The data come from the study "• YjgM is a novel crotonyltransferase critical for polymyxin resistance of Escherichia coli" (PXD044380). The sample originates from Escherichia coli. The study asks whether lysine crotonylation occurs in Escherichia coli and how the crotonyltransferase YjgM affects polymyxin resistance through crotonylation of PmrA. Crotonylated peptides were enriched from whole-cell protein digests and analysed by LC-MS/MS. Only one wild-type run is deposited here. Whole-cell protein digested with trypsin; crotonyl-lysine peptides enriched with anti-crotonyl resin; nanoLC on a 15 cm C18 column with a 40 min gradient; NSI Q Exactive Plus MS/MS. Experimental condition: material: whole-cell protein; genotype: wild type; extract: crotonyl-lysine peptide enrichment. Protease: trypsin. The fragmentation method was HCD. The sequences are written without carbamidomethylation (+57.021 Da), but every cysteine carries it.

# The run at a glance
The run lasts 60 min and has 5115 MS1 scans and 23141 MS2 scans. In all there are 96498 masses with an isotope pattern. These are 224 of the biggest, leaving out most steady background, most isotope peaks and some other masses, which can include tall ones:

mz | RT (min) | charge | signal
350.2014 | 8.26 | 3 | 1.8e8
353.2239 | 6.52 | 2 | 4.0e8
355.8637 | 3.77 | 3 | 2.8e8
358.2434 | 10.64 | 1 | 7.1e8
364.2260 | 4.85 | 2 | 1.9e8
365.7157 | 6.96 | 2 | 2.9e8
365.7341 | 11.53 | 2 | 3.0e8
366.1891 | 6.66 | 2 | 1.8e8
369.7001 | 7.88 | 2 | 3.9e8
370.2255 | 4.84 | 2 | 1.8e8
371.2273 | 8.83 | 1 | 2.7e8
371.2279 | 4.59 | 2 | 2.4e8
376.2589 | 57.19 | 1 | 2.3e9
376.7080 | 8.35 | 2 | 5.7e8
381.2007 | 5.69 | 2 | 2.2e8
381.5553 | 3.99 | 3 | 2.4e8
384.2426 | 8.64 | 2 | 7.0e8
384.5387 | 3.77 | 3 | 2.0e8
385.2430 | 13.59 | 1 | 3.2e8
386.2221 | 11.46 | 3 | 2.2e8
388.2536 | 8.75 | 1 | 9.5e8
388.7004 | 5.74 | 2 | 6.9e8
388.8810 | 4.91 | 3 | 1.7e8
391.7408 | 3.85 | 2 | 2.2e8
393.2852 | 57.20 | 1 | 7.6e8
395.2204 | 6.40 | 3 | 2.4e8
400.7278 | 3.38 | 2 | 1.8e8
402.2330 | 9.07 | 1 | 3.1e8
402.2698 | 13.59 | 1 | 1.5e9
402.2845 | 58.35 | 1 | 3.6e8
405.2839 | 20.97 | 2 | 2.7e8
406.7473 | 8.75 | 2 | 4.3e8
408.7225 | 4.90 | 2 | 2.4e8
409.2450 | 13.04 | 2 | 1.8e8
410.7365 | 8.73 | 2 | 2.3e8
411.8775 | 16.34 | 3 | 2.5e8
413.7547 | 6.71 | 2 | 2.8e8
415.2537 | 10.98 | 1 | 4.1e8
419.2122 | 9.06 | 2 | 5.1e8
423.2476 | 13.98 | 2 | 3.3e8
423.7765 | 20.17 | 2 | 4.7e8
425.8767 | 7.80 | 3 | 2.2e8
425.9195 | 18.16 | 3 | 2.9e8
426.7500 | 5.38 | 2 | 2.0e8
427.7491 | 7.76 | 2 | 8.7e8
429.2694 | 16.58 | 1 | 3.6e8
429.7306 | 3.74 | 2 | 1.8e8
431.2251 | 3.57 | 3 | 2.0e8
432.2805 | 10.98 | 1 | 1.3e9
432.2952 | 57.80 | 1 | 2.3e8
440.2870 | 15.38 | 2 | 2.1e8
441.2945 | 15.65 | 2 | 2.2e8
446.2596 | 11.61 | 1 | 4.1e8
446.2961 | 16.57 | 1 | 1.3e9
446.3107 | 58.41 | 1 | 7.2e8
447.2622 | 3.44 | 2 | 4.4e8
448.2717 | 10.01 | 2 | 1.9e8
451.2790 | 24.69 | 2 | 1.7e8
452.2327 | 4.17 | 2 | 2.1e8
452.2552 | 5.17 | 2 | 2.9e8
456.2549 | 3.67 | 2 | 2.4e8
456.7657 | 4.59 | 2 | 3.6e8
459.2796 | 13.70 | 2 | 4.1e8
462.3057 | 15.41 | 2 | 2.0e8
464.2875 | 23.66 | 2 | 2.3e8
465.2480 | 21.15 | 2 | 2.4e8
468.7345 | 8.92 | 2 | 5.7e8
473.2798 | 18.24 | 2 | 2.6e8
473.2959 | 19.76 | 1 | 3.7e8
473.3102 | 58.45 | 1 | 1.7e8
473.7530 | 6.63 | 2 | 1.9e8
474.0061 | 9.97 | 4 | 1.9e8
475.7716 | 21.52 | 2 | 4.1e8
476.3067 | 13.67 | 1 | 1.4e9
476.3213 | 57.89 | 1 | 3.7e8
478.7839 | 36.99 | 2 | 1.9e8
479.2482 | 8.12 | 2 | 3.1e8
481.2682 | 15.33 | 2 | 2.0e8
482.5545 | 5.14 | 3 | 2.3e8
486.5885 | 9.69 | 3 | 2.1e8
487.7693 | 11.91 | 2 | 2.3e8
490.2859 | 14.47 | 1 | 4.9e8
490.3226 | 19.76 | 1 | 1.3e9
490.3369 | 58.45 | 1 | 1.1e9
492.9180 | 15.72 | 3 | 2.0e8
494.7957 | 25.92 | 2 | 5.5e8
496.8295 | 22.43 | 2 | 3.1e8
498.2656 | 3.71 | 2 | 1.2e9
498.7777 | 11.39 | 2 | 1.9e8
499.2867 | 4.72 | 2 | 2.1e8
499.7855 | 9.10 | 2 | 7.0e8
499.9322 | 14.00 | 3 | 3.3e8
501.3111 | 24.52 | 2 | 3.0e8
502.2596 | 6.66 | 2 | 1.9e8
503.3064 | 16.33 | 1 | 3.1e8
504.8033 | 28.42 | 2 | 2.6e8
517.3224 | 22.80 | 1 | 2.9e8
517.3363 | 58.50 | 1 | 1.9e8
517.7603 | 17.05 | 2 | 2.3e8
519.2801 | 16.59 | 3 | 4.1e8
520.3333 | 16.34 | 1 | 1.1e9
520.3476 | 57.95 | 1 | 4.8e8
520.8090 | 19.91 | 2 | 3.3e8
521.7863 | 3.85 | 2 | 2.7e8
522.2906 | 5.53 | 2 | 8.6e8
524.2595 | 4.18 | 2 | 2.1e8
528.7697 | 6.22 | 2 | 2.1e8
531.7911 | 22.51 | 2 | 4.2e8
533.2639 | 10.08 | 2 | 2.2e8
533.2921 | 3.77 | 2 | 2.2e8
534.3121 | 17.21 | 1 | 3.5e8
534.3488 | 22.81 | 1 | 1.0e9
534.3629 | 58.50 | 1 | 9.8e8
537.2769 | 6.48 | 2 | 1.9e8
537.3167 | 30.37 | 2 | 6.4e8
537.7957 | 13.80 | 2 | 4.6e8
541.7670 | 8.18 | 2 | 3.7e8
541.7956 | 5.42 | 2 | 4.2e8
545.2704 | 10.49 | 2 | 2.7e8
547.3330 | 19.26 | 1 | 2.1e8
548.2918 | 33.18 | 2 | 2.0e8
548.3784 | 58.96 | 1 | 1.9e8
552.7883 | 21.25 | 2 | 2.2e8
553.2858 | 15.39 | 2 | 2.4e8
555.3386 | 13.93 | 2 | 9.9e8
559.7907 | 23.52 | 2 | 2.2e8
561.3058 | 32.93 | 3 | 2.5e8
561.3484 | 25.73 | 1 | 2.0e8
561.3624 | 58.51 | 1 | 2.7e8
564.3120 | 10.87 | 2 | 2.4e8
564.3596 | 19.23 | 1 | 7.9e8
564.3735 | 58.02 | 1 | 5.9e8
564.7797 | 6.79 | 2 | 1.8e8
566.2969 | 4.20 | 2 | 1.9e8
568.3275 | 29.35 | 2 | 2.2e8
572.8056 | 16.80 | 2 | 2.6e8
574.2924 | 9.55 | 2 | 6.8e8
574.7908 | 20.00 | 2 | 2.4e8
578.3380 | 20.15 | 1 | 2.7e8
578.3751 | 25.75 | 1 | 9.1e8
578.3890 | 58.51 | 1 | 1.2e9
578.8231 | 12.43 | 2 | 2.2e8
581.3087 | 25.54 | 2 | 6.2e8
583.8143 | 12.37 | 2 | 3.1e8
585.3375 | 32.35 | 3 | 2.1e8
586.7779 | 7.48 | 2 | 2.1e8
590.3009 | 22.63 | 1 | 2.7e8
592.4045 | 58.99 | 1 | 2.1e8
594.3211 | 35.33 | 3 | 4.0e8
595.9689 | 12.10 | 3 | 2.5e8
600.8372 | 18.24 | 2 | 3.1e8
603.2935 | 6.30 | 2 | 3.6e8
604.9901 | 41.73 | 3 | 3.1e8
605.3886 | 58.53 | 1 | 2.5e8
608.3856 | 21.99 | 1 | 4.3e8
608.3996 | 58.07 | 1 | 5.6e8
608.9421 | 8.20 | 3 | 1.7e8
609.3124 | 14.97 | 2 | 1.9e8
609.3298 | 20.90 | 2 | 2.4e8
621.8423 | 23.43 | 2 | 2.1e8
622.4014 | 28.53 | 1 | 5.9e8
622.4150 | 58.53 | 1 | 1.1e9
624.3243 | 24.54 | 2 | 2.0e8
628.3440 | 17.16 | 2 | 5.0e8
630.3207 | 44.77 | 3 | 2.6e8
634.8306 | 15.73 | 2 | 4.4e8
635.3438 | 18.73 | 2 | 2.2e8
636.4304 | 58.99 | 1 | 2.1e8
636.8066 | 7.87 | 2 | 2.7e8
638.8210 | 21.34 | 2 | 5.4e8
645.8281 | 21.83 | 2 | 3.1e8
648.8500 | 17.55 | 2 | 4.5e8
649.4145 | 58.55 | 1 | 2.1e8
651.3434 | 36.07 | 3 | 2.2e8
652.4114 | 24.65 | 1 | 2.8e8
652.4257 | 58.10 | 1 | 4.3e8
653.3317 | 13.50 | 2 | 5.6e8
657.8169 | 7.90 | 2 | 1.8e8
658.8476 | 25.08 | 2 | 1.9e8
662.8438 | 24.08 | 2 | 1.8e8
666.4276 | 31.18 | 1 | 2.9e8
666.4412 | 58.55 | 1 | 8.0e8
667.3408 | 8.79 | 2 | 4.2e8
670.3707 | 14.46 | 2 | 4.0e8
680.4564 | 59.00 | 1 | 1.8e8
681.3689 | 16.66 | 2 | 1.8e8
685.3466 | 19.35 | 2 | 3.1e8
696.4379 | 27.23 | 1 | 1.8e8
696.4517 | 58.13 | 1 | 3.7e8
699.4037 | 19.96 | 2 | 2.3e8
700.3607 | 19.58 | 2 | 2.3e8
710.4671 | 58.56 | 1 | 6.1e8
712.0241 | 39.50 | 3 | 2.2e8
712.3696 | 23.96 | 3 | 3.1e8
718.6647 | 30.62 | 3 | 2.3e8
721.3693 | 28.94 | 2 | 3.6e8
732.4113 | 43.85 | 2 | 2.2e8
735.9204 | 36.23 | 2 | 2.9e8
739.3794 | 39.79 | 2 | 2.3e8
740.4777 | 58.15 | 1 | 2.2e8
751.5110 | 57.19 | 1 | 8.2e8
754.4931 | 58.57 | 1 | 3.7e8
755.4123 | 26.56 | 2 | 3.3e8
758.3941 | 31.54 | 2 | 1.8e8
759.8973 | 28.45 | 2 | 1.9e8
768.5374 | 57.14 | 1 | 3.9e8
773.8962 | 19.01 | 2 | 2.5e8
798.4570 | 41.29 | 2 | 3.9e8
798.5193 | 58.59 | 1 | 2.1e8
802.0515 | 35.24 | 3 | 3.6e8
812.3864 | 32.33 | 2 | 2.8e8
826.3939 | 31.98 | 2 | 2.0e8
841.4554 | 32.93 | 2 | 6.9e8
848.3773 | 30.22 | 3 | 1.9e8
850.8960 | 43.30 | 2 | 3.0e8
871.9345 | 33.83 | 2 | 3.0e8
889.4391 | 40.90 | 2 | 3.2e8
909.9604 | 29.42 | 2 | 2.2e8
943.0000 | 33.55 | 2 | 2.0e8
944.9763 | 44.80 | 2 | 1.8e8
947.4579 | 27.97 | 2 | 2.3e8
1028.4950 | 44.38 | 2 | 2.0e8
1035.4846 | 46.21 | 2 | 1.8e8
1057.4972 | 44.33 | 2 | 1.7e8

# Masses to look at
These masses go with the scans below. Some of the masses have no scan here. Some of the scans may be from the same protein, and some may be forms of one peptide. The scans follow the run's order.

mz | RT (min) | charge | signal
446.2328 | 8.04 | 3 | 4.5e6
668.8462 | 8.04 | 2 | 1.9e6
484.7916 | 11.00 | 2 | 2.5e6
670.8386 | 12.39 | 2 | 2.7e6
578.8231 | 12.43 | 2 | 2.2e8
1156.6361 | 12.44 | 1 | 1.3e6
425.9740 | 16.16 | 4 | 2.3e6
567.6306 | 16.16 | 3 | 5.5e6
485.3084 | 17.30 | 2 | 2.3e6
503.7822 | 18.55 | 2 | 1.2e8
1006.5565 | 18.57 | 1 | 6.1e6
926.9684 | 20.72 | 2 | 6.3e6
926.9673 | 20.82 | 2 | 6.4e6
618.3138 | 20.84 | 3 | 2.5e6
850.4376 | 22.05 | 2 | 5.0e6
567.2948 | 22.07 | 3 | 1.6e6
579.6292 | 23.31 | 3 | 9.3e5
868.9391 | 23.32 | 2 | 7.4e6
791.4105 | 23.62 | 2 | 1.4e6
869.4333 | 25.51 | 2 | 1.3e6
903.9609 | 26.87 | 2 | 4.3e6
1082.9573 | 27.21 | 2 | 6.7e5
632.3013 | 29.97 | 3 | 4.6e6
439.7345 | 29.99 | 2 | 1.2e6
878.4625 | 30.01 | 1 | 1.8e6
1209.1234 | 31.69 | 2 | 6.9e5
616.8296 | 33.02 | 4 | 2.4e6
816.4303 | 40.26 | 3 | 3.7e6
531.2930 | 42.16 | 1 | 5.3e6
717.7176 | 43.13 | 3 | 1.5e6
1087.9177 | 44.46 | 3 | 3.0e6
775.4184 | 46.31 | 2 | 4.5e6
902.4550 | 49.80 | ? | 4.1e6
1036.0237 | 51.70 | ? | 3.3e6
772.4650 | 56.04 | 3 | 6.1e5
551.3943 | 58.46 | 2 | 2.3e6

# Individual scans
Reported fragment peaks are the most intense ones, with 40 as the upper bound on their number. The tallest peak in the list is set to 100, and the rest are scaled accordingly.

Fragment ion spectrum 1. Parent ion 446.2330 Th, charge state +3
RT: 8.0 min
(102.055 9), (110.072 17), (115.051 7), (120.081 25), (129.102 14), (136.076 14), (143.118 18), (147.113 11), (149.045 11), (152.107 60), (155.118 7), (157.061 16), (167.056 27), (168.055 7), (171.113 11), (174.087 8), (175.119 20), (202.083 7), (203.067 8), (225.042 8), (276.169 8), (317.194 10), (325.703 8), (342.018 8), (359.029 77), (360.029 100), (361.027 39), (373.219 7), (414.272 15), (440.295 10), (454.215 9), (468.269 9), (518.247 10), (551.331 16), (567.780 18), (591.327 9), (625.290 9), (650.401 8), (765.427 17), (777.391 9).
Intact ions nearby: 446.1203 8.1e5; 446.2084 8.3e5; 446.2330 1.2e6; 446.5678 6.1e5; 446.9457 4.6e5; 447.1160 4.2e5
Peptide: NSEAGIDVHK[Crotonyl]AK [almost certain, 99%]
Source protein: Antitoxin DinJ (dinJ, Q47150)
Fragment assignments:
E immonium: 102.055
H immonium: 110.072
y1-H2O: 129.102
y1: 147.113
a2: 174.087
b2: 202.083
y4++: 276.169
y5-NH3++: 317.194
y5++: 325.703
y3: 414.272
y8++: 468.269
y4: 551.331
y5: 650.401
y6: 765.427

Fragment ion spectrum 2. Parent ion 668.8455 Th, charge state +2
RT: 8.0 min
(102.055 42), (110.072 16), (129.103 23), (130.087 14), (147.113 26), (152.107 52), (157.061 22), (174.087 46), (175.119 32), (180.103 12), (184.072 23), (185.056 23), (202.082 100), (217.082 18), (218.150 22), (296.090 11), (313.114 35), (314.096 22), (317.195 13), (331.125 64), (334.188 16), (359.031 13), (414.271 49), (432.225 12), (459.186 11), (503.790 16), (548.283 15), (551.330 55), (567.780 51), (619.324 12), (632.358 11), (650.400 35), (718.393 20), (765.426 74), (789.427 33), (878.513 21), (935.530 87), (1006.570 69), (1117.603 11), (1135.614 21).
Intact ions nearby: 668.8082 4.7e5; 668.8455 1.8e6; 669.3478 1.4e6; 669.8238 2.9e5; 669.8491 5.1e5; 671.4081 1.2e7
The same neutral mass as scan 1, in a different charge state and at about the same time. The peaks in common include that scan's b2, y1, y3, y4, y5 and y6.
Peptide: NSEAGIDVHK[Crotonyl]AK [almost certain, 99%]
Source protein: Antitoxin DinJ (dinJ, Q47150)
Fragment assignments:
E immonium: 102.055
H immonium: 110.072
y1-H2O: 129.103
y1-NH3: 130.087
y1: 147.113
a2: 174.087
b2-H2O: 184.072
b2-NH3: 185.056
b2: 202.082
internal SE: 217.082
y2: 218.150
b3-H2O: 313.114
b3-NH3: 314.096
b3: 331.125
internal HK[Crotonyl]: 334.188
y3: 414.271
b5: 459.186
y9++: 503.790
internal DVHK[Crotonyl]: 548.283
y4: 551.330
y5: 650.400
y6: 765.426
y7: 878.513
y8: 935.530
y9: 1006.570
y10-H2O: 1117.603
y10: 1135.614

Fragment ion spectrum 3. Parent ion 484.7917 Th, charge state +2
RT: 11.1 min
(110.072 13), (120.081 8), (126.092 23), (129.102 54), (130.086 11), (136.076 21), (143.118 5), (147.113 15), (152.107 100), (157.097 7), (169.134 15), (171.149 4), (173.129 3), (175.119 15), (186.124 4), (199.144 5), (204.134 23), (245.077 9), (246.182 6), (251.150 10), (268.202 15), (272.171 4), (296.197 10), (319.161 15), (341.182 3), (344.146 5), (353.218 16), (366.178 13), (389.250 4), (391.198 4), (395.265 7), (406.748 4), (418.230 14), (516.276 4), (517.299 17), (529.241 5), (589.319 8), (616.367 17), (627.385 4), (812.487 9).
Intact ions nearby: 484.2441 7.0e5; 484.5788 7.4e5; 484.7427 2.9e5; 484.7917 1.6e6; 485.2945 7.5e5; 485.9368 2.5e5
Peptide: GVK[Crotonyl]VVVDGK [almost certain, 99%]
Source protein: Iron-binding protein IscA (iscA, P0AAD0)
Fragment assignments:
a2: 129.102
y1-NH3: 130.086
y1: 147.113
b2: 157.097
y2-H2O: 186.124
y2: 204.134
y3: 319.161
b3: 353.218
internal VK[Crotonyl]V: 395.265
y7++: 406.748
y4: 418.230
y5: 517.299
y6: 616.367
y7: 812.487

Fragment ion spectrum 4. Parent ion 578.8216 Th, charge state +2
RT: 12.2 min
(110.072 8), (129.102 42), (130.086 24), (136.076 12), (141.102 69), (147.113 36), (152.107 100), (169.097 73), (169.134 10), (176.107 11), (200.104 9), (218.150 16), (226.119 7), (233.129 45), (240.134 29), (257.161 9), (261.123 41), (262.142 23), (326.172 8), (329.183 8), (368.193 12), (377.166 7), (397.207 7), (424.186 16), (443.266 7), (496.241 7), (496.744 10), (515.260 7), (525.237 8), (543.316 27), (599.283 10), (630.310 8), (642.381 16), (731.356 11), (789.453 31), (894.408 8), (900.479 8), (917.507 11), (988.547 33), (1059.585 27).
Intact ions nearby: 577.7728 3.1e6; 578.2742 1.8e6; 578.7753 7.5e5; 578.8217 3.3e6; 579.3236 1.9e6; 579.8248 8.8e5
Peptide: PAAQFVK[Crotonyl]EAK [highly likely, 90%]
Source protein: Phosphocarrier protein HPr (ptsH, P0AA06)
Fragment assignments:
y1-H2O: 129.102
y1-NH3: 130.086
a2: 141.102
y1: 147.113
b2: 169.097
internal AQ: 200.104
y2: 218.150
b3: 240.134
internal K[Crotonyl]E: 326.172
y3-H2O: 329.183
b4: 368.193
internal K[Crotonyl]EA: 397.207
internal FVK[Crotonyl]: 443.266
b5: 515.260
y4: 543.316
y5: 642.381
y6: 789.453
y7-NH3: 900.479
y7: 917.507
y8: 988.547
y9: 1059.585

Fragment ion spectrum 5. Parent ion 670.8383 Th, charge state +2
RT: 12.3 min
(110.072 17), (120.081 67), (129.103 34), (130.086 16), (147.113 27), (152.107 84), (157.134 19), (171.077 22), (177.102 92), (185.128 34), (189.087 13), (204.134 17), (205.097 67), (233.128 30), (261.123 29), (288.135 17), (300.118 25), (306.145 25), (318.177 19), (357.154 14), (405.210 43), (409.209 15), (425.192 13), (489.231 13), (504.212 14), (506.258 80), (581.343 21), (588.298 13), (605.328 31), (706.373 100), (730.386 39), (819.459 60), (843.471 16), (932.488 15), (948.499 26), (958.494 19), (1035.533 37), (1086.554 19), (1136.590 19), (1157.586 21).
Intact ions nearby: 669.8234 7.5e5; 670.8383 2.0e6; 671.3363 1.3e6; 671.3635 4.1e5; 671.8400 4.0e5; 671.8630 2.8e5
Peptide: GFTSEITVTSNGK [almost certain, 99%]
Source protein: Phosphocarrier protein HPr (ptsH, P0AA06)
Fragment assignments:
F immonium: 120.081
y1-H2O: 129.103
y1-NH3: 130.086
y1: 147.113
internal TS-H2O: 171.077
a2: 177.102
internal TS: 189.087
y2: 204.134
b2: 205.097
b3-H2O: 288.135
b3: 306.145
y3: 318.177
y4: 405.210
y5-NH3: 489.231
b5-H2O: 504.212
y5: 506.258
y6-NH3: 588.298
y6: 605.328
y7: 706.373
y8: 819.459
y9: 948.499
y10: 1035.533
y11: 1136.590

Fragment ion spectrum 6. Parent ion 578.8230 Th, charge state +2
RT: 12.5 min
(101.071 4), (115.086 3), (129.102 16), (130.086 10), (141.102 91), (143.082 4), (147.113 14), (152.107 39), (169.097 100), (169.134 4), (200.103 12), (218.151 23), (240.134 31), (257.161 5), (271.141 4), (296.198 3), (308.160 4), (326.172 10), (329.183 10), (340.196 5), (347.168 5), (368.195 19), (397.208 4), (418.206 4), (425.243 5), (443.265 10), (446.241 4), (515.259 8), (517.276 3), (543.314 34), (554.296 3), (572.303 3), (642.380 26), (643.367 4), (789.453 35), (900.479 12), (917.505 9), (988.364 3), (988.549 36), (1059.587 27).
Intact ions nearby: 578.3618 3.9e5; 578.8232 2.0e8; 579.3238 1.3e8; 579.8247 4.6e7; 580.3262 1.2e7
Same precursor as scan 4 and at about the same time. Shared peaks include scan 4's y1, y2, y4, y5, y6, y7, y8 and y9.
Peptide: PAAQFVK[Crotonyl]EAK [highly likely, 90%]
Source protein: Phosphocarrier protein HPr (ptsH, P0AA06)
Fragment assignments:
Q immonium: 101.071
internal AA-CO: 115.086
y1-H2O: 129.102
y1-NH3: 130.086
a2: 141.102
internal AA: 143.082
y1: 147.113
b2: 169.097
internal AQ: 200.103
y2: 218.151
b3: 240.134
internal AAQ: 271.141
internal VK[Crotonyl]: 296.198
internal K[Crotonyl]E-H2O: 308.160
internal K[Crotonyl]E: 326.172
y3-H2O: 329.183
a4: 340.196
b4: 368.195
internal K[Crotonyl]EA: 397.208
internal AAQF: 418.206
internal VK[Crotonyl]E: 425.243
internal FVK[Crotonyl]: 443.265
internal AQFV: 446.241
b5: 515.259
y4: 543.314
y5: 642.380
y6: 789.453
y7-NH3: 900.479
y7: 917.505
y8: 988.549
y9: 1059.587

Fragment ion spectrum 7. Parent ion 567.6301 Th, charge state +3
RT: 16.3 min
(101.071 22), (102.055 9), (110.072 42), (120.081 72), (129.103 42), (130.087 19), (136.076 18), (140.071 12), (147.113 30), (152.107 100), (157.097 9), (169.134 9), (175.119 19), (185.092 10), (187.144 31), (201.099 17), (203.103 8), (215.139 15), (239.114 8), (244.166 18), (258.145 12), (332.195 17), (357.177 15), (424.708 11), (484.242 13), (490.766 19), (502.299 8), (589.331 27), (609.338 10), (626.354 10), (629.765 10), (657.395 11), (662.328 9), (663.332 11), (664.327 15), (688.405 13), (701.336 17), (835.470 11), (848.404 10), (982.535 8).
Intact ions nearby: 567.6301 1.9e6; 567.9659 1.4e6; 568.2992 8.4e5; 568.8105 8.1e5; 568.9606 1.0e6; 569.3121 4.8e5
Peptide: ETITHHFFVSGIGQK [almost certain, 99%]
Source protein: Prophage lipoprotein Bor homolog (borD, P77330)
Fragment assignments:
Q immonium: 101.071
a1: 102.055
H immonium: 110.072
F immonium: 120.081
y1-H2O: 129.103
y1-NH3: 130.087
y1: 147.113
internal TI-CO: 187.144
a2: 203.103
internal TI: 215.139
internal TH: 239.114
y2-NH3: 258.145
y3: 332.195
b7-H2O++: 424.708
y5: 502.299
y6: 589.331
y7: 688.405
b6-H2O: 701.336
y8: 835.470
b7-H2O: 848.404
y9: 982.535

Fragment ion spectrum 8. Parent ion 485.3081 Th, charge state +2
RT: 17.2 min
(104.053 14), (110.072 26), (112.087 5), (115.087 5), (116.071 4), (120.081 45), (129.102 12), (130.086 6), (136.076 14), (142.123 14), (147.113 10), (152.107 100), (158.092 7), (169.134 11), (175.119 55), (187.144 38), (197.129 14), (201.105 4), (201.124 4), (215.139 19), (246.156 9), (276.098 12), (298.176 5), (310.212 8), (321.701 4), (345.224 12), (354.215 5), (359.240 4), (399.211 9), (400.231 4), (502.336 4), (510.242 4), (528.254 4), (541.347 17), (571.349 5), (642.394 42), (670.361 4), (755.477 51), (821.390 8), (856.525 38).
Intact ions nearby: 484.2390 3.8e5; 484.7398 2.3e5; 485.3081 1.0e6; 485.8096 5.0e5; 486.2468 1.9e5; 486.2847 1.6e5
Peptide: ITLTK[Crotonyl]VAR [almost certain, 99%]
Source protein: Antitoxin DinJ (dinJ, Q47150)
Fragment assignments:
R-NH3 immonium: 112.087
y1-NH3: 158.092
y1: 175.119
a2: 187.144
b2-H2O: 197.129
b2: 215.139
y2: 246.156
internal TK[Crotonyl]: 298.176
b3-H2O: 310.212
y5++: 321.701
y3: 345.224
y4: 541.347
y5: 642.394
y6: 755.477
y7: 856.525

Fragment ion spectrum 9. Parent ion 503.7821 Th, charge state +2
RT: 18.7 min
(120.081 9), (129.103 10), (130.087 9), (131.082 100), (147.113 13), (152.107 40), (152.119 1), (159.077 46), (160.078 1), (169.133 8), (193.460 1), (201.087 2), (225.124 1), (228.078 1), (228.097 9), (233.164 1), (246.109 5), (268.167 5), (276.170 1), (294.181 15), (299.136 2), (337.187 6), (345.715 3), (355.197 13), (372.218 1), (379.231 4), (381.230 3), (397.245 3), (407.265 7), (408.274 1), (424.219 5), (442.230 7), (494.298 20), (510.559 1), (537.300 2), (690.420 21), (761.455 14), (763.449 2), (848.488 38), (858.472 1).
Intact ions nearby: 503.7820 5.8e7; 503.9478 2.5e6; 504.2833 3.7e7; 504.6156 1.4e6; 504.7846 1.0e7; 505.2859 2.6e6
Peptide: SASAK[Crotonyl]SLFK [almost certain, 99%]
Source protein: Phosphocarrier protein HPr (ptsH, P0AA06)
Fragment assignments:
F immonium: 120.081
y1-H2O: 129.103
y1-NH3: 130.087
a2: 131.082
y1: 147.113
b2: 159.077
b3-H2O: 228.097
b3: 246.109
internal AK[Crotonyl]: 268.167
y2-H2O: 276.170
y2: 294.181
b4-H2O: 299.136
internal SAK[Crotonyl]-H2O: 337.187
y5++: 345.715
internal SAK[Crotonyl]: 355.197
y6++: 381.230
internal K[Crotonyl]SL: 397.245
y3: 407.265
internal SAK[Crotonyl]S: 442.230
y4: 494.298
y5: 690.420
y6: 761.455
y7: 848.488

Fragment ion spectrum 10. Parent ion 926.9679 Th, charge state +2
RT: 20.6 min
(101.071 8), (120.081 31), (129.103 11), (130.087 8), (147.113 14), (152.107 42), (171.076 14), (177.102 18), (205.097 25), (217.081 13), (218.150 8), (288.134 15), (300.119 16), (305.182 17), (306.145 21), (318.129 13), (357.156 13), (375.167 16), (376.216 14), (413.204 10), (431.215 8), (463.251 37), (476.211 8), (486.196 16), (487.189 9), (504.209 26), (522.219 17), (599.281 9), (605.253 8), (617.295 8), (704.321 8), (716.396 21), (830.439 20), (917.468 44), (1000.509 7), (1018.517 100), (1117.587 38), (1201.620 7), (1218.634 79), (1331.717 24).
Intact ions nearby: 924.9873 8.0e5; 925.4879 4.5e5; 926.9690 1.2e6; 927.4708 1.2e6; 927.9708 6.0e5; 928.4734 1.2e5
Relative to scan 5, this peptide measures about 512.26 Da heavier. The peaks in common include that scan's b2, b3 and y1. Shifted by that mass: that scan's y2 to 716.396 (y7 here), y3 to 830.439 (y8 here), y4 to 917.468 (y9 here), y5 to 1018.517 (y10 here), y6 to 1117.587 (y11 here).
Peptide: GFTSEITVTSNGK[Crotonyl]SASAK [almost certain, 99%]
Source protein: Phosphocarrier protein HPr (ptsH, P0AA06)
Fragment assignments:
F immonium: 120.081
y1-H2O: 129.103
y1-NH3: 130.087
y1: 147.113
a2: 177.102
b2: 205.097
internal SE: 217.081
y2: 218.150
b3-H2O: 288.134
internal TSE-H2O: 300.119
y3: 305.182
b3: 306.145
internal TSE: 318.129
b4-H2O: 375.167
y4: 376.216
internal TSEI: 431.215
y5: 463.251
b5-H2O: 504.209
b5: 522.219
b6-H2O: 617.295
y7: 716.396
y8: 830.439
y9: 917.468
y10-H2O: 1000.509
y10: 1018.517
y11: 1117.587
y12: 1218.634
y13: 1331.717

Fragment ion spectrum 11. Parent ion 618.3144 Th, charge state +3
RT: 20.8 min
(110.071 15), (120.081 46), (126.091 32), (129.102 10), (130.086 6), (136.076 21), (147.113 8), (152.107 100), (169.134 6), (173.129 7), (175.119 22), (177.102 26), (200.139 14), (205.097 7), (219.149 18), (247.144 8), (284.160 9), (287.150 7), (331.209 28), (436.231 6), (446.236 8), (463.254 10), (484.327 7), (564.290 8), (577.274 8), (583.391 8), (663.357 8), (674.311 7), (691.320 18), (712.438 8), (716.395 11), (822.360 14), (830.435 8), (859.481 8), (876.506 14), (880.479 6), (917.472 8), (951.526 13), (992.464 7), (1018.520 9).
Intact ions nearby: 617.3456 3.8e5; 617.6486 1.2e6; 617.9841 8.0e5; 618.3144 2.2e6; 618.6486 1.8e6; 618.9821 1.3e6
The same neutral mass as scan 10, at another charge and at about the same time. The peaks in common include scan 10's b2, y1, y5, y7, y8, y9 and y10.
Peptide: GFTSEITVTSNGK[Crotonyl]SASAK [highly likely, 90%]
Source protein: Phosphocarrier protein HPr (ptsH, P0AA06)
Fragment assignments:
F immonium: 120.081
y1-H2O: 129.102
y1-NH3: 130.086
y1: 147.113
a2: 177.102
y2-H2O: 200.139
b2: 205.097
y5: 463.254
y7: 716.395
y8: 830.435
y9: 917.472
y10: 1018.520

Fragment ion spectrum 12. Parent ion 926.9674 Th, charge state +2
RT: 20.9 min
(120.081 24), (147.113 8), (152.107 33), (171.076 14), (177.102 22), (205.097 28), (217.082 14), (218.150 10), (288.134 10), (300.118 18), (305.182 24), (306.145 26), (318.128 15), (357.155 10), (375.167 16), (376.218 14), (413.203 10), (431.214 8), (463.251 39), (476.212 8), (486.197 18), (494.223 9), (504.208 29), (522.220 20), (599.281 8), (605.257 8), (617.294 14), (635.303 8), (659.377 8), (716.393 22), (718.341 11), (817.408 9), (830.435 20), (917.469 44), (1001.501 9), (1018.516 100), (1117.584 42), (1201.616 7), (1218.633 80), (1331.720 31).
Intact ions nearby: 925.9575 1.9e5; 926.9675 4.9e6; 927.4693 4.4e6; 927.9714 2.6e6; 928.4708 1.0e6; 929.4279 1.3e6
The same precursor as scan 10 and at about the same time. Recurring here: scan 10's y5, y7, y8, y9, y10, y11, y12 and y13.
Peptide: GFTSEITVTSNGK[Crotonyl]SASAK [almost certain, 99%]
Source protein: Phosphocarrier protein HPr (ptsH, P0AA06)
Fragment assignments:
F immonium: 120.081
y1: 147.113
a2: 177.102
b2: 205.097
internal SE: 217.082
y2: 218.150
b3-H2O: 288.134
internal TSE-H2O: 300.118
y3: 305.182
b3: 306.145
internal TSE: 318.128
b4-H2O: 375.167
y4: 376.218
internal TSEI: 431.214
y5: 463.251
a5: 494.223
b5-H2O: 504.208
b5: 522.220
b6-H2O: 617.294
b6: 635.303
y6: 659.377
y7: 716.393
b7-H2O: 718.341
b8-H2O: 817.408
y8: 830.435
y9: 917.469
y10: 1018.516
y11: 1117.584
y12-NH3: 1201.616
y12: 1218.633
y13: 1331.720

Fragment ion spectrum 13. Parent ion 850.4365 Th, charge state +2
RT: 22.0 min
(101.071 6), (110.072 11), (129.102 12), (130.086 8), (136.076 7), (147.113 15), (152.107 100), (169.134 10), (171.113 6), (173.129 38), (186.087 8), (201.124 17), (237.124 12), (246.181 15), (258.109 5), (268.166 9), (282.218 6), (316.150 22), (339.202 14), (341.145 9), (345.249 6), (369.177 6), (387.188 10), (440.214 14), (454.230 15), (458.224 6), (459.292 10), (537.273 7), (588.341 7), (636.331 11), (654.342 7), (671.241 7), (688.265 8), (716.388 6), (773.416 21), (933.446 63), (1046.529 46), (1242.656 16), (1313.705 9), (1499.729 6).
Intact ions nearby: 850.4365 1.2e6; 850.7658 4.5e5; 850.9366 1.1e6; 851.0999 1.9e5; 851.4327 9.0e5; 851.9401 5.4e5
Peptide: TVDAAK[Crotonyl]ICGGAENVVK [almost certain, 99%]
Source protein: Prophage lipoprotein Bor homolog (borD, P77330)
Fragment assignments:
y1-H2O: 129.102
y1-NH3: 130.086
y1: 147.113
a2: 173.129
internal GGA: 186.087
b2: 201.124
y2: 246.181
internal DAA: 258.109
internal AK[Crotonyl]: 268.166
b3: 316.150
internal AAK[Crotonyl]: 339.202
y3: 345.249
b4-H2O: 369.177
b4: 387.188
b5-H2O: 440.214
internal DAAK[Crotonyl]: 454.230
b5: 458.224
y4: 459.292
y5: 588.341
b6-H2O: 636.331
b6: 654.342
y7: 716.388
y8: 773.416
y9: 933.446
y10: 1046.529
y11: 1242.656

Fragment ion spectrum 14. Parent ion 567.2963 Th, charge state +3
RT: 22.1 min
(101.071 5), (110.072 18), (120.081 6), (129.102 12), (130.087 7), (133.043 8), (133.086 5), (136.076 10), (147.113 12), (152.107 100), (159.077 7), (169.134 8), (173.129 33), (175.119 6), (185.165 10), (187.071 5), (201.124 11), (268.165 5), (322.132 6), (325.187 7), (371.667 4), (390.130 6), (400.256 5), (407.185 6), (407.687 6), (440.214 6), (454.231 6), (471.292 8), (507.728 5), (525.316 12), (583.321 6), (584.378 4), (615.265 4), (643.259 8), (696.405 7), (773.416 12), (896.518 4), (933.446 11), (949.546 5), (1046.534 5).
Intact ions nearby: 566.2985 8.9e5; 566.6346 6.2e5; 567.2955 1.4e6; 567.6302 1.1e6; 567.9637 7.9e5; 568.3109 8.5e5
The same neutral mass as scan 13, in a different charge state and at about the same time. Recurring here: scan 13's b2, y1, y8, y9 and y10.
Peptide: TVDAAK[Crotonyl]ICGGAENVVK [highly likely, 90%]
Source protein: Prophage lipoprotein Bor homolog (borD, P77330)
Fragment assignments:
y1-H2O: 129.102
y1-NH3: 130.087
C(cam) immonium: 133.043
y1: 147.113
y3++: 173.129
b2: 201.124
b5-H2O: 440.214
internal DAAK[Crotonyl]: 454.231
y8: 773.416
y9: 933.446
y10: 1046.534

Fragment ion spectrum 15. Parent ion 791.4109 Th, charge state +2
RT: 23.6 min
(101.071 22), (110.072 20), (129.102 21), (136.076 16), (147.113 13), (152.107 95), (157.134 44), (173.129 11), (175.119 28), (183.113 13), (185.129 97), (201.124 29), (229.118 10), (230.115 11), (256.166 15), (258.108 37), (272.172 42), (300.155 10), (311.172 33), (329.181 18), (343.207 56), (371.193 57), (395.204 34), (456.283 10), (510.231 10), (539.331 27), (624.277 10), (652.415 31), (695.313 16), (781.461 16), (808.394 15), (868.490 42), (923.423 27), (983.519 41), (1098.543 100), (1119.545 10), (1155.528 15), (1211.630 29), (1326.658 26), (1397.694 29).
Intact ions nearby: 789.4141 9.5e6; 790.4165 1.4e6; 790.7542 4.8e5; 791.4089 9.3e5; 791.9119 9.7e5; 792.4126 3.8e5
Peptide: IAADIDDSELK[Crotonyl]APR [almost certain, 99%]
Source protein: Uncharacterized protein YhiI (yhiI, P37626)
Fragment assignments:
a2: 157.134
y1: 175.119
b2: 185.129
internal DI-CO: 201.124
internal DI: 229.118
b3: 256.166
internal AAD: 258.108
y2: 272.172
internal ADI: 300.155
y3: 343.207
b4: 371.193
y4: 539.331
y5: 652.415
y6: 781.461
y7: 868.490
y8: 983.519
y9: 1098.543
y10: 1211.630
y11: 1326.658
y12: 1397.694

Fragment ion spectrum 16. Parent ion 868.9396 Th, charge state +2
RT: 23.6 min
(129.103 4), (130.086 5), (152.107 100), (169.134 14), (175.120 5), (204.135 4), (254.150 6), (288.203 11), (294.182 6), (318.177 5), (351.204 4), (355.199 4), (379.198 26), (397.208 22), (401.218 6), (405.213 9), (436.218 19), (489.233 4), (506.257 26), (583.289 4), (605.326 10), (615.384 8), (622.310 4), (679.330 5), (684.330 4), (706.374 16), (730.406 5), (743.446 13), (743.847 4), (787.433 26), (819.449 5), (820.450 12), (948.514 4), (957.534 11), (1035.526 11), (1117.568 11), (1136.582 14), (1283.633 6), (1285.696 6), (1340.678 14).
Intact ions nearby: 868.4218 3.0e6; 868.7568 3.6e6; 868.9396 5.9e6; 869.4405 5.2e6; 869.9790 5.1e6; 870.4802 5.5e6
Against scan 5, this peptide measures about 396.20 Da heavier. The peaks in common include that scan's y2, y3, y4, y5, y6, y7, y10 and y11.
Peptide: EAK[Crotonyl]GFTSEITVTSNGK [almost certain, 99%]
Source protein: Phosphocarrier protein HPr (ptsH, P0AA06)
Fragment assignments:
y1-H2O: 129.103
y1-NH3: 130.086
y2: 204.135
internal K[Crotonyl]G: 254.150
y3: 318.177
b3-H2O: 379.198
b3: 397.208
internal K[Crotonyl]GF: 401.218
y4: 405.213
b4-H2O: 436.218
y5-NH3: 489.233
y5: 506.257
b5-H2O: 583.289
y6: 605.326
b6-H2O: 684.330
y7: 706.374
y10: 1035.526
y11: 1136.582
y13: 1340.678

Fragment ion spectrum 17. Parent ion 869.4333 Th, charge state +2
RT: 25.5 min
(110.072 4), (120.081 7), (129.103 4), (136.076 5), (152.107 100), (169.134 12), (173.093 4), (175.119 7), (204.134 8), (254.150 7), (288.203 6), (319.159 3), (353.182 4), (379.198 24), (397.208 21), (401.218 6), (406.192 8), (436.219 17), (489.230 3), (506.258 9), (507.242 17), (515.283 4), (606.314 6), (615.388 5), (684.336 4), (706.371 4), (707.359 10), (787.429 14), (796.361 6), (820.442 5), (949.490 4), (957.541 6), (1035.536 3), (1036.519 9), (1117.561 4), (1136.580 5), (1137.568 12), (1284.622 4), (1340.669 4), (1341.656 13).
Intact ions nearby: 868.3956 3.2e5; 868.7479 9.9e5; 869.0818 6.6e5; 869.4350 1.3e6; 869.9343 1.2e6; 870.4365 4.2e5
Peptide: EAK[Crotonyl]GFTSEITVTSN[Deamidated]GK [about even, 40%]
Source protein: Phosphocarrier protein HPr (ptsH, P0AA06), if the peptide is right
Fragment assignments:
F immonium: 120.081
y1-H2O: 129.103
a2: 173.093
y2: 204.134
internal K[Crotonyl]G: 254.150
y3: 319.159
b3-H2O: 379.198
b3: 397.208
internal K[Crotonyl]GF: 401.218
y4: 406.192
b4-H2O: 436.219
y5-H2O: 489.230
y5: 507.242
y6: 606.314
b6-H2O: 684.336
y7: 707.359
y8: 820.442
y9: 949.490
y10: 1036.519
y11: 1137.568
y12: 1284.622
y13: 1341.656

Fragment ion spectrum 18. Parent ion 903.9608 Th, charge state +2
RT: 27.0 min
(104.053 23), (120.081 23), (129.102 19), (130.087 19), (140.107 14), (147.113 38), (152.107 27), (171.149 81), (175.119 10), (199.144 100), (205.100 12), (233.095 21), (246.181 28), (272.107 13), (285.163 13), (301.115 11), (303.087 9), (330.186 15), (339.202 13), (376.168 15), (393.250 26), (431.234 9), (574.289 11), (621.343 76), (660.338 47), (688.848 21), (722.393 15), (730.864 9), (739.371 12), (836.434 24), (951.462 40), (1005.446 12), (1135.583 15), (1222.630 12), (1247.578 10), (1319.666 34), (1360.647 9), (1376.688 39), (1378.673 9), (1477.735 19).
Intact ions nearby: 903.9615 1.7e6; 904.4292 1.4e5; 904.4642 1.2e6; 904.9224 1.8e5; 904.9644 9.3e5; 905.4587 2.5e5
Peptide: no peptide assigned

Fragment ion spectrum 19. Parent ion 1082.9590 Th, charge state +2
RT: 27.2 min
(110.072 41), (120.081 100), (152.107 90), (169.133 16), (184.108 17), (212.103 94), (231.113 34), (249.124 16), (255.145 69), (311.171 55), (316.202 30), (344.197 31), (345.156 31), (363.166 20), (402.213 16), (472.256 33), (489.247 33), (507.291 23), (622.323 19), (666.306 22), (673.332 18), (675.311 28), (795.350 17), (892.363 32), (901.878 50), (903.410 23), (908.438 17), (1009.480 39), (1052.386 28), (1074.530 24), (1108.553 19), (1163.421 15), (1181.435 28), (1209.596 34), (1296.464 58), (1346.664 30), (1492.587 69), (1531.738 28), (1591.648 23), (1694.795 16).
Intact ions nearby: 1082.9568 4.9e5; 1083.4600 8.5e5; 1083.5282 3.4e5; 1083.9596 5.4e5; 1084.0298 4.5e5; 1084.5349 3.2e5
Peptide: FTNPNVK[Crotonyl]DECGCGESFHV [almost certain, 99%]
Source protein: Iron-binding protein IscA (iscA, P0AAD0)
Fragment assignments:
H immonium: 110.072
F immonium: 120.081
internal NP-CO: 184.108
internal NP: 212.103
b2-H2O: 231.113
b2: 249.124
y2: 255.145
internal PNV: 311.171
b3-H2O: 345.156
b3: 363.166
y3: 402.213
y4: 489.247
internal PNVK[Crotonyl]: 507.291
internal PNVK[Crotonyl]D: 622.323
b6: 673.332
y6: 675.311
y8: 892.363
y15++: 901.878
y9: 1052.386
y10-H2O: 1163.421
y10: 1181.435
y11: 1296.464
y12: 1492.587
y13: 1591.648

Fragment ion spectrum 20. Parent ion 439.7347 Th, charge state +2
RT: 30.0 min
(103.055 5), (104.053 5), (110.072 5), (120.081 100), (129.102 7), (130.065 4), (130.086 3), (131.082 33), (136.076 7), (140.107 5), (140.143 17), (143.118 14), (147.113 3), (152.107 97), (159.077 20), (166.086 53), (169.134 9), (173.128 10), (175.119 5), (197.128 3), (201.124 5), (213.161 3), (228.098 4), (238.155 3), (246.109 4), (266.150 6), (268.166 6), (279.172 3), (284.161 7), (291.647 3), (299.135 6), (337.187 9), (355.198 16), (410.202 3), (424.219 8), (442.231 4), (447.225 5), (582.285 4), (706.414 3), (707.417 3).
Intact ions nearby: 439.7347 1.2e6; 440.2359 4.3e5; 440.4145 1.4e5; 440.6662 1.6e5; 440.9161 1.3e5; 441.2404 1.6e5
Compared with scan 9, the neutral mass is about 128.09 Da lighter. The peaks in common include that scan's b2 and b3. Moved by the same mass: scan 9's y2 to 166.086 (y1 here), y3 to 279.172 (y2 here).
Peptide: SASAK[Crotonyl]SLF [highly likely, 90%]
Source protein: Phosphocarrier protein HPr (ptsH, P0AA06)
Fragment assignments:
F immonium: 120.081
a2: 131.082
b2: 159.077
y1: 166.086
internal SL-CO: 173.128
internal SL: 201.124
b3-H2O: 228.098
b3: 246.109
internal K[Crotonyl]S-H2O: 266.150
internal AK[Crotonyl]: 268.166
y2: 279.172
internal K[Crotonyl]S: 284.161
b6-H2O++: 291.647
b4-H2O: 299.135
internal SAK[Crotonyl]-H2O: 337.187
internal SAK[Crotonyl]: 355.198
internal SAK[Crotonyl]S: 442.231
b6-H2O: 582.285

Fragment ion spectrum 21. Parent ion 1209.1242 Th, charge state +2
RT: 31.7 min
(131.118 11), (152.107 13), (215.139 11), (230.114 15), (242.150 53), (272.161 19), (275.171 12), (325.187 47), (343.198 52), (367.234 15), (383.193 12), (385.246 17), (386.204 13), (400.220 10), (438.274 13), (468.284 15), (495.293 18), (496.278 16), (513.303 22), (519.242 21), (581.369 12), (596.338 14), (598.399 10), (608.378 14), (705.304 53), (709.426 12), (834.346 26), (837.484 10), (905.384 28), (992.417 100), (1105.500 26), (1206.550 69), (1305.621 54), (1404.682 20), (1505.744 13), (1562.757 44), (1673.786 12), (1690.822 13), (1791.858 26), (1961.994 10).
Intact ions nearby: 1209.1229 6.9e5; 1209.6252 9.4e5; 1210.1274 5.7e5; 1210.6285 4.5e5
Peptide: LQTLGLTQGTVVTISAEGEDEQK [almost certain, 99%]
Source protein: Phosphocarrier protein HPr (ptsH, P0AA06)
Fragment assignments:
internal TL: 215.139
internal QT: 230.114
b2: 242.150
internal TLG: 272.161
y2: 275.171
b3-H2O: 325.187
b3: 343.198
internal TLGL: 385.246
y3-H2O: 386.204
internal QTLG: 400.220
b4-H2O: 438.274
b5-H2O: 495.293
b5-NH3: 496.278
b5: 513.303
y4: 519.242
b6-H2O: 608.378
y6: 705.304
b7-H2O: 709.426
y7: 834.346
b8-H2O: 837.484
y8: 905.384
y9: 992.417
y10: 1105.500
y11: 1206.550
y12: 1305.621
y13: 1404.682
y14: 1505.744
y15: 1562.757
y16-NH3: 1673.786
y16: 1690.822
y17: 1791.858

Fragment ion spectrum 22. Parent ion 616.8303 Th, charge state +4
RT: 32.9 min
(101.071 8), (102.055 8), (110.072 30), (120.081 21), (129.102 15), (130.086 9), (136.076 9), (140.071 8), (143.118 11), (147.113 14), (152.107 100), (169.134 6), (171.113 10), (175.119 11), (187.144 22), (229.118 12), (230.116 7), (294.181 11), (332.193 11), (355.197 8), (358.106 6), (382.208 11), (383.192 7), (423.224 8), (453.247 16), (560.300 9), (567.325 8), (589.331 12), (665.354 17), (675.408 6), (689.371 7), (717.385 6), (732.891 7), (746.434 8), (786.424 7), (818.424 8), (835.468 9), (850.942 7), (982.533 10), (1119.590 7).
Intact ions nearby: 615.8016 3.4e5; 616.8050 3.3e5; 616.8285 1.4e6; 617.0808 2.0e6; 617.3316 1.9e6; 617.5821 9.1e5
Relative to scan 7, this peptide measures about 763.42 Da heavier. The peaks in common include that scan's y1, y3, y6, y8 and y9.
Peptide: QTAVAPK[Crotonyl]ETITHHFFVSGIGQK [almost certain, 99%]
Source protein: Prophage lipoprotein Bor homolog (borD, P77330)
Fragment assignments:
a1: 101.071
E immonium: 102.055
H immonium: 110.072
F immonium: 120.081
y1-H2O: 129.102
y1-NH3: 130.086
internal AV-CO: 143.118
y1: 147.113
internal AV: 171.113
b2: 230.116
internal PK[Crotonyl]: 294.181
y3: 332.193
b4-H2O: 382.208
b4-NH3: 383.192
internal PK[Crotonyl]E: 423.224
internal TITH: 453.247
y10++: 560.300
y6: 589.331
y17+++: 665.354
b13-H2O++: 732.891
y14++: 786.424
y8: 835.468
y15++: 850.942
y9: 982.533
y10: 1119.590

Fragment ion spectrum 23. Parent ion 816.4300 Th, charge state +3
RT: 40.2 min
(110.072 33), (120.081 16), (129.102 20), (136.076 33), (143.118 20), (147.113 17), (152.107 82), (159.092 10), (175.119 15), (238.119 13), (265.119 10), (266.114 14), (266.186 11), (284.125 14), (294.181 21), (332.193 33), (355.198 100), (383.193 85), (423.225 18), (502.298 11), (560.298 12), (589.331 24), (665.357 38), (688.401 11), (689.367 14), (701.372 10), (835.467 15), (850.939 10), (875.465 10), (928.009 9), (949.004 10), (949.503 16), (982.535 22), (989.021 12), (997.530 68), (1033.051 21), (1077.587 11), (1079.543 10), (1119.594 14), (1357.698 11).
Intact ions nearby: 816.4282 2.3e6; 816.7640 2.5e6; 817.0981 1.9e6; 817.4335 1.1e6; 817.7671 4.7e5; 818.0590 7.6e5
Against scan 22, this peptide measures about 17.02 Da lighter. The peaks in common include that scan's y1, y3, y6, y8, y9, y10, y10++ and y15++.
Peptide: [Gln->pyro-Glu]-QTAVAPK[Crotonyl]ETITHHFFVSGIGQK [almost certain, 99%]
Source protein: Prophage lipoprotein Bor homolog (borD, P77330)
Fragment assignments:
H immonium: 110.072
F immonium: 120.081
y1-H2O: 129.102
y1: 147.113
b3-H2O: 266.114
internal PK[Crotonyl]-CO: 266.186
b3: 284.125
internal PK[Crotonyl]: 294.181
y3: 332.193
a4: 355.198
b4: 383.193
internal PK[Crotonyl]E: 423.225
y5: 502.298
y10++: 560.298
y6: 589.331
y7: 688.401
y8: 835.467
y15++: 850.939
y16++: 949.004
y16++ isotope: 949.503
y9: 982.535
y17-NH3++: 989.021
y17++: 997.530
y18++: 1033.051
y10: 1119.594
y12: 1357.698

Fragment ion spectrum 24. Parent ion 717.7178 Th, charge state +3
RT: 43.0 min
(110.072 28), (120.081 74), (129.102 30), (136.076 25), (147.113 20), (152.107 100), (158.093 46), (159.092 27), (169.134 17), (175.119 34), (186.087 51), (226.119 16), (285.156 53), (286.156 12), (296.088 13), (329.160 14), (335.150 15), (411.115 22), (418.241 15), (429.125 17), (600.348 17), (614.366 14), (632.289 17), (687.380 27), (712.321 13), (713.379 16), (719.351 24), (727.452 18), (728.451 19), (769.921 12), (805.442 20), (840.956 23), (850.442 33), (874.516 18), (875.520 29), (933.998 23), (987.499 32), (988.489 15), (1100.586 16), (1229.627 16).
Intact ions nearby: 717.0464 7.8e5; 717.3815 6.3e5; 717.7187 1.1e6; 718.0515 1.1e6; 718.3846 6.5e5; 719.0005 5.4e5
Peptide: NAVWAAIK[Crotonyl]ELHYSPSAVAR [almost certain, 99%]
Source protein: HTH-type transcriptional repressor PurR (purR, P0ACP8)
Fragment assignments:
H immonium: 110.072
Y immonium: 136.076
a2: 158.093
W immonium: 159.092
y1: 175.119
b2: 186.087
b3: 285.156
internal VW: 286.156
internal WAA: 329.160
y6: 600.348
y7: 687.380
y12++: 713.379
y13++: 769.921
y14++: 805.442
y15++: 840.956
y8: 850.442
y16++: 933.998
y9: 987.499
y10: 1100.586
y11: 1229.627

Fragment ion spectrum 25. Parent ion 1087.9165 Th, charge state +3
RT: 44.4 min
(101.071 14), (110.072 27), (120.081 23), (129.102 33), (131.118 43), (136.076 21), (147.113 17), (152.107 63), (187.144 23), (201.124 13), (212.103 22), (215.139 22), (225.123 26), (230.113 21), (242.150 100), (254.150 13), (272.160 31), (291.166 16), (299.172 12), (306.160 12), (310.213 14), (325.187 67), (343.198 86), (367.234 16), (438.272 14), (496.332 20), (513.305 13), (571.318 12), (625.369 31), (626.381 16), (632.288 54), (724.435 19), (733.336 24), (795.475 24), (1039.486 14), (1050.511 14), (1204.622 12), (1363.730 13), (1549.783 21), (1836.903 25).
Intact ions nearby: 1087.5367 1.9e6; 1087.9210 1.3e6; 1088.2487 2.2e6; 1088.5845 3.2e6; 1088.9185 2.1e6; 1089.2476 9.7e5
Relative to scan 21, the neutral mass is about 844.49 Da heavier. Shared peaks include scan 21's b2, b3 and b5. Moved by the same mass: scan 21's y4 to 1363.730 (y11 here), y6 to 1549.783 (y13 here), y9 to 1836.903 (y16 here).
Peptide: LQTLGLTQGTVVTISAEGEDEQK[Crotonyl]AVEHLVK [highly likely, 90%]
Source protein: Phosphocarrier protein HPr (ptsH, P0AA06)
Fragment assignments:
Q immonium: 101.071
H immonium: 110.072
y1-H2O: 129.102
y1: 147.113
internal TL-CO: 187.144
internal TV: 201.124
internal QT-H2O: 212.103
internal TL: 215.139
b2-NH3: 225.123
internal QT: 230.113
b2: 242.150
internal TLG-H2O: 254.150
internal TLG: 272.160
b3-H2O: 325.187
b3: 343.198
internal K[Crotonyl]AV: 367.234
b4-H2O: 438.272
y4: 496.332
b5: 513.305
y5: 625.369
b6: 626.381
y6: 724.435
y7: 795.475
y11: 1363.730
y13: 1549.783
y16: 1836.903

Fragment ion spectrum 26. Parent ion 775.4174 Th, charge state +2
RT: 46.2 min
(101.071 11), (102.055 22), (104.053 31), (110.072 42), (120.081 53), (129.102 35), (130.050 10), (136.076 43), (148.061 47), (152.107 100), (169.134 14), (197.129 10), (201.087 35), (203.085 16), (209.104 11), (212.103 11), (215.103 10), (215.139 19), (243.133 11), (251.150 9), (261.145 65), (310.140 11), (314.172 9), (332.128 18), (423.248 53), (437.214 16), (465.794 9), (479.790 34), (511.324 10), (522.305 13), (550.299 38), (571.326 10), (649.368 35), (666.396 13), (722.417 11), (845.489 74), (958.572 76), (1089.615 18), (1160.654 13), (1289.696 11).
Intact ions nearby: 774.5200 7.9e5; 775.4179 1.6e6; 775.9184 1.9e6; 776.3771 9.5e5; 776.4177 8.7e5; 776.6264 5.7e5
Peptide: AVEHLVK[Crotonyl]LMAELE [almost certain, 98%]
Source protein: Phosphocarrier protein HPr (ptsH, P0AA06)
Fragment assignments:
E immonium: 102.055
M immonium: 104.053
H immonium: 110.072
y1-H2O: 130.050
y1: 148.061
internal AE: 201.087
internal MA: 203.085
y2-H2O: 243.133
internal HL: 251.150
y2: 261.145
internal AEL: 314.172
internal MAE: 332.128
b7++: 423.248
b4: 437.214
b8++: 479.790
a5: 522.305
b5: 550.299
b6: 649.368
b7: 845.489
b8: 958.572
b9: 1089.615
b10: 1160.654
b11: 1289.696

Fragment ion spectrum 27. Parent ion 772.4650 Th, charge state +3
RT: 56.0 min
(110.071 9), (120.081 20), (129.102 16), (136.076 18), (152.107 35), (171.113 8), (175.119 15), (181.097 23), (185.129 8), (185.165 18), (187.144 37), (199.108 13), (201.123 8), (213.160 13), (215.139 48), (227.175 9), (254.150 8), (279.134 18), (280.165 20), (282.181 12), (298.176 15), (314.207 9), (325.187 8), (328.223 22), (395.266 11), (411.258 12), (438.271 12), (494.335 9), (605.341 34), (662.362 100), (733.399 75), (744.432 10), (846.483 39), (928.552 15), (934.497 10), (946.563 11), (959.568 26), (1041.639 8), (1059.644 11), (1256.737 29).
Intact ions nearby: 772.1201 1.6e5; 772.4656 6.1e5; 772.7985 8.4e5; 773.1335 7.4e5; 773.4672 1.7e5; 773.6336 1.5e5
Peptide: TLLYGTILAIPTVILAGPVYAR [highly likely, 90%]
Source protein: High-affinity gluconate transporter (gntT, P39835)
Fragment assignments:
Y immonium: 136.076
internal PT-CO: 171.113
y1: 175.119
internal PT-H2O: 181.097
internal LA: 185.129
internal VI-CO: 185.165
a2: 187.144
internal PT: 199.108
internal TV: 201.123
internal VI: 213.160
b2: 215.139
internal LL: 227.175
internal GPV: 254.150
internal PTV-H2O: 280.165
internal AIP: 282.181
internal PTV: 298.176
internal TVI: 314.207
internal AGPV: 325.187
b3: 328.223
internal LAIP: 395.266
internal IPTV: 411.258
y5: 605.341
y6: 662.362
y7: 733.399
b7-H2O: 744.432
y8: 846.483
b9-H2O: 928.552
b9: 946.563
y9: 959.568
b10-H2O: 1041.639
b10: 1059.644
y12: 1256.737

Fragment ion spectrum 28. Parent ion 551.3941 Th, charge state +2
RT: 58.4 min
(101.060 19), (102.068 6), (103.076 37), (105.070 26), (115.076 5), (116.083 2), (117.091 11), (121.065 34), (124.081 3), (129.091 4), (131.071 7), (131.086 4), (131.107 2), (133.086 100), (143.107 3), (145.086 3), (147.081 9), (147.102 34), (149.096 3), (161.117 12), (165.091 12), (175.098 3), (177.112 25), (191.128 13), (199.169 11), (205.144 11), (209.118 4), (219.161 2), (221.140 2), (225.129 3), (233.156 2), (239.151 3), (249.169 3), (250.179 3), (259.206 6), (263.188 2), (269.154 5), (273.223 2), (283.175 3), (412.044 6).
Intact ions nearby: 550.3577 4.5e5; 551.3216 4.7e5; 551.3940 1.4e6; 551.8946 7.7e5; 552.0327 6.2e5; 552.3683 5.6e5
Peptide: no confident match

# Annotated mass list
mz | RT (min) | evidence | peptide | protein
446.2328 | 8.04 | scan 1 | NSEAGIDVHK[Crotonyl]AK | dinJ
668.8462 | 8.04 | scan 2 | NSEAGIDVHK[Crotonyl]AK | dinJ
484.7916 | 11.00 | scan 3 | GVK[Crotonyl]VVVDGK | iscA
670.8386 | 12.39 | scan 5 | GFTSEITVTSNGK | ptsH
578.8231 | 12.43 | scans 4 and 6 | PAAQFVK[Crotonyl]EAK | ptsH
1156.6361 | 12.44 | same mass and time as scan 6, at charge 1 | PAAQFVK[Crotonyl]EAK | ptsH
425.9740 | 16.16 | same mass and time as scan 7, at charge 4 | ETITHHFFVSGIGQK | borD
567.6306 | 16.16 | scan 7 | ETITHHFFVSGIGQK | borD
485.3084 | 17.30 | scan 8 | ITLTK[Crotonyl]VAR | dinJ
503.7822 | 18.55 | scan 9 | SASAK[Crotonyl]SLFK | ptsH
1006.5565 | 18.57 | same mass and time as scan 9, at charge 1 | SASAK[Crotonyl]SLFK | ptsH
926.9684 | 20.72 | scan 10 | GFTSEITVTSNGK[Crotonyl]SASAK | ptsH
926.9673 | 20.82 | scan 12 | GFTSEITVTSNGK[Crotonyl]SASAK | ptsH
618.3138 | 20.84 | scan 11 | GFTSEITVTSNGK[Crotonyl]SASAK | ptsH
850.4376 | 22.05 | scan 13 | TVDAAK[Crotonyl]ICGGAENVVK | borD
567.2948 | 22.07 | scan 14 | TVDAAK[Crotonyl]ICGGAENVVK | borD
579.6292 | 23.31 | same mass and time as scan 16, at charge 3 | EAK[Crotonyl]GFTSEITVTSNGK | ptsH
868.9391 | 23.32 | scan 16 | EAK[Crotonyl]GFTSEITVTSNGK | ptsH
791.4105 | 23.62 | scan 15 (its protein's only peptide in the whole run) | IAADIDDSELK[Crotonyl]APR | yhiI (rests on one peptide)
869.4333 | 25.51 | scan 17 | EAK[Crotonyl]GFTSEITVTSN[Deamidated]GK (only a guess) | ptsH, if the peptide is right
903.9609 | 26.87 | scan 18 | no label | -
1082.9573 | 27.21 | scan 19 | FTNPNVK[Crotonyl]DECGCGESFHV | iscA
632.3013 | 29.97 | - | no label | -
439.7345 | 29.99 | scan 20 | SASAK[Crotonyl]SLF | ptsH
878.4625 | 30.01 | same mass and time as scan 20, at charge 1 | SASAK[Crotonyl]SLF | ptsH
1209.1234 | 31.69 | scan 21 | LQTLGLTQGTVVTISAEGEDEQK | ptsH
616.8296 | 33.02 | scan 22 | QTAVAPK[Crotonyl]ETITHHFFVSGIGQK | borD
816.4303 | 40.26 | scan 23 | [Gln->pyro-Glu]-QTAVAPK[Crotonyl]ETITHHFFVSGIGQK | borD
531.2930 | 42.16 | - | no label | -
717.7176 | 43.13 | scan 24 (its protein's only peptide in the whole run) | NAVWAAIK[Crotonyl]ELHYSPSAVAR | purR (rests on one peptide)
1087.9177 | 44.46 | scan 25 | LQTLGLTQGTVVTISAEGEDEQK[Crotonyl]AVEHLVK | ptsH
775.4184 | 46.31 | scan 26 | AVEHLVK[Crotonyl]LMAELE | ptsH
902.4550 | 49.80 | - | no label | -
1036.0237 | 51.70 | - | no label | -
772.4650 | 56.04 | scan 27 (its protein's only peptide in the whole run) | TLLYGTILAIPTVILAGPVYAR | gntT (rests on one peptide)
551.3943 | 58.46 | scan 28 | no label | -

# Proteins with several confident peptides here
- Scans 1, 2 and 8: 2 peptides of Antitoxin DinJ (dinJ, Q47150). These scans cover residues 36-43 and 64-75 of its 86 residues.
- Scans 3 and 19: 2 peptides of Iron-binding protein IscA (iscA, P0AAD0). These scans cover residues 59-67 and 90-107 of its 107 residues.
- Scans 4, 5, 6, 9, 10, 11, 12, 16, 20, 21, 25 and 26: 9 peptides of Phosphocarrier protein HPr (ptsH, P0AA06). These scans cover residues 18-85 of its 85 residues. Scan 17 may belong here too.
- Scans 7, 13, 14, 22 and 23: 3 peptides of Prophage lipoprotein Bor homolog (borD, P77330). These scans cover residues 28-49 and 51-66 of its 97 residues.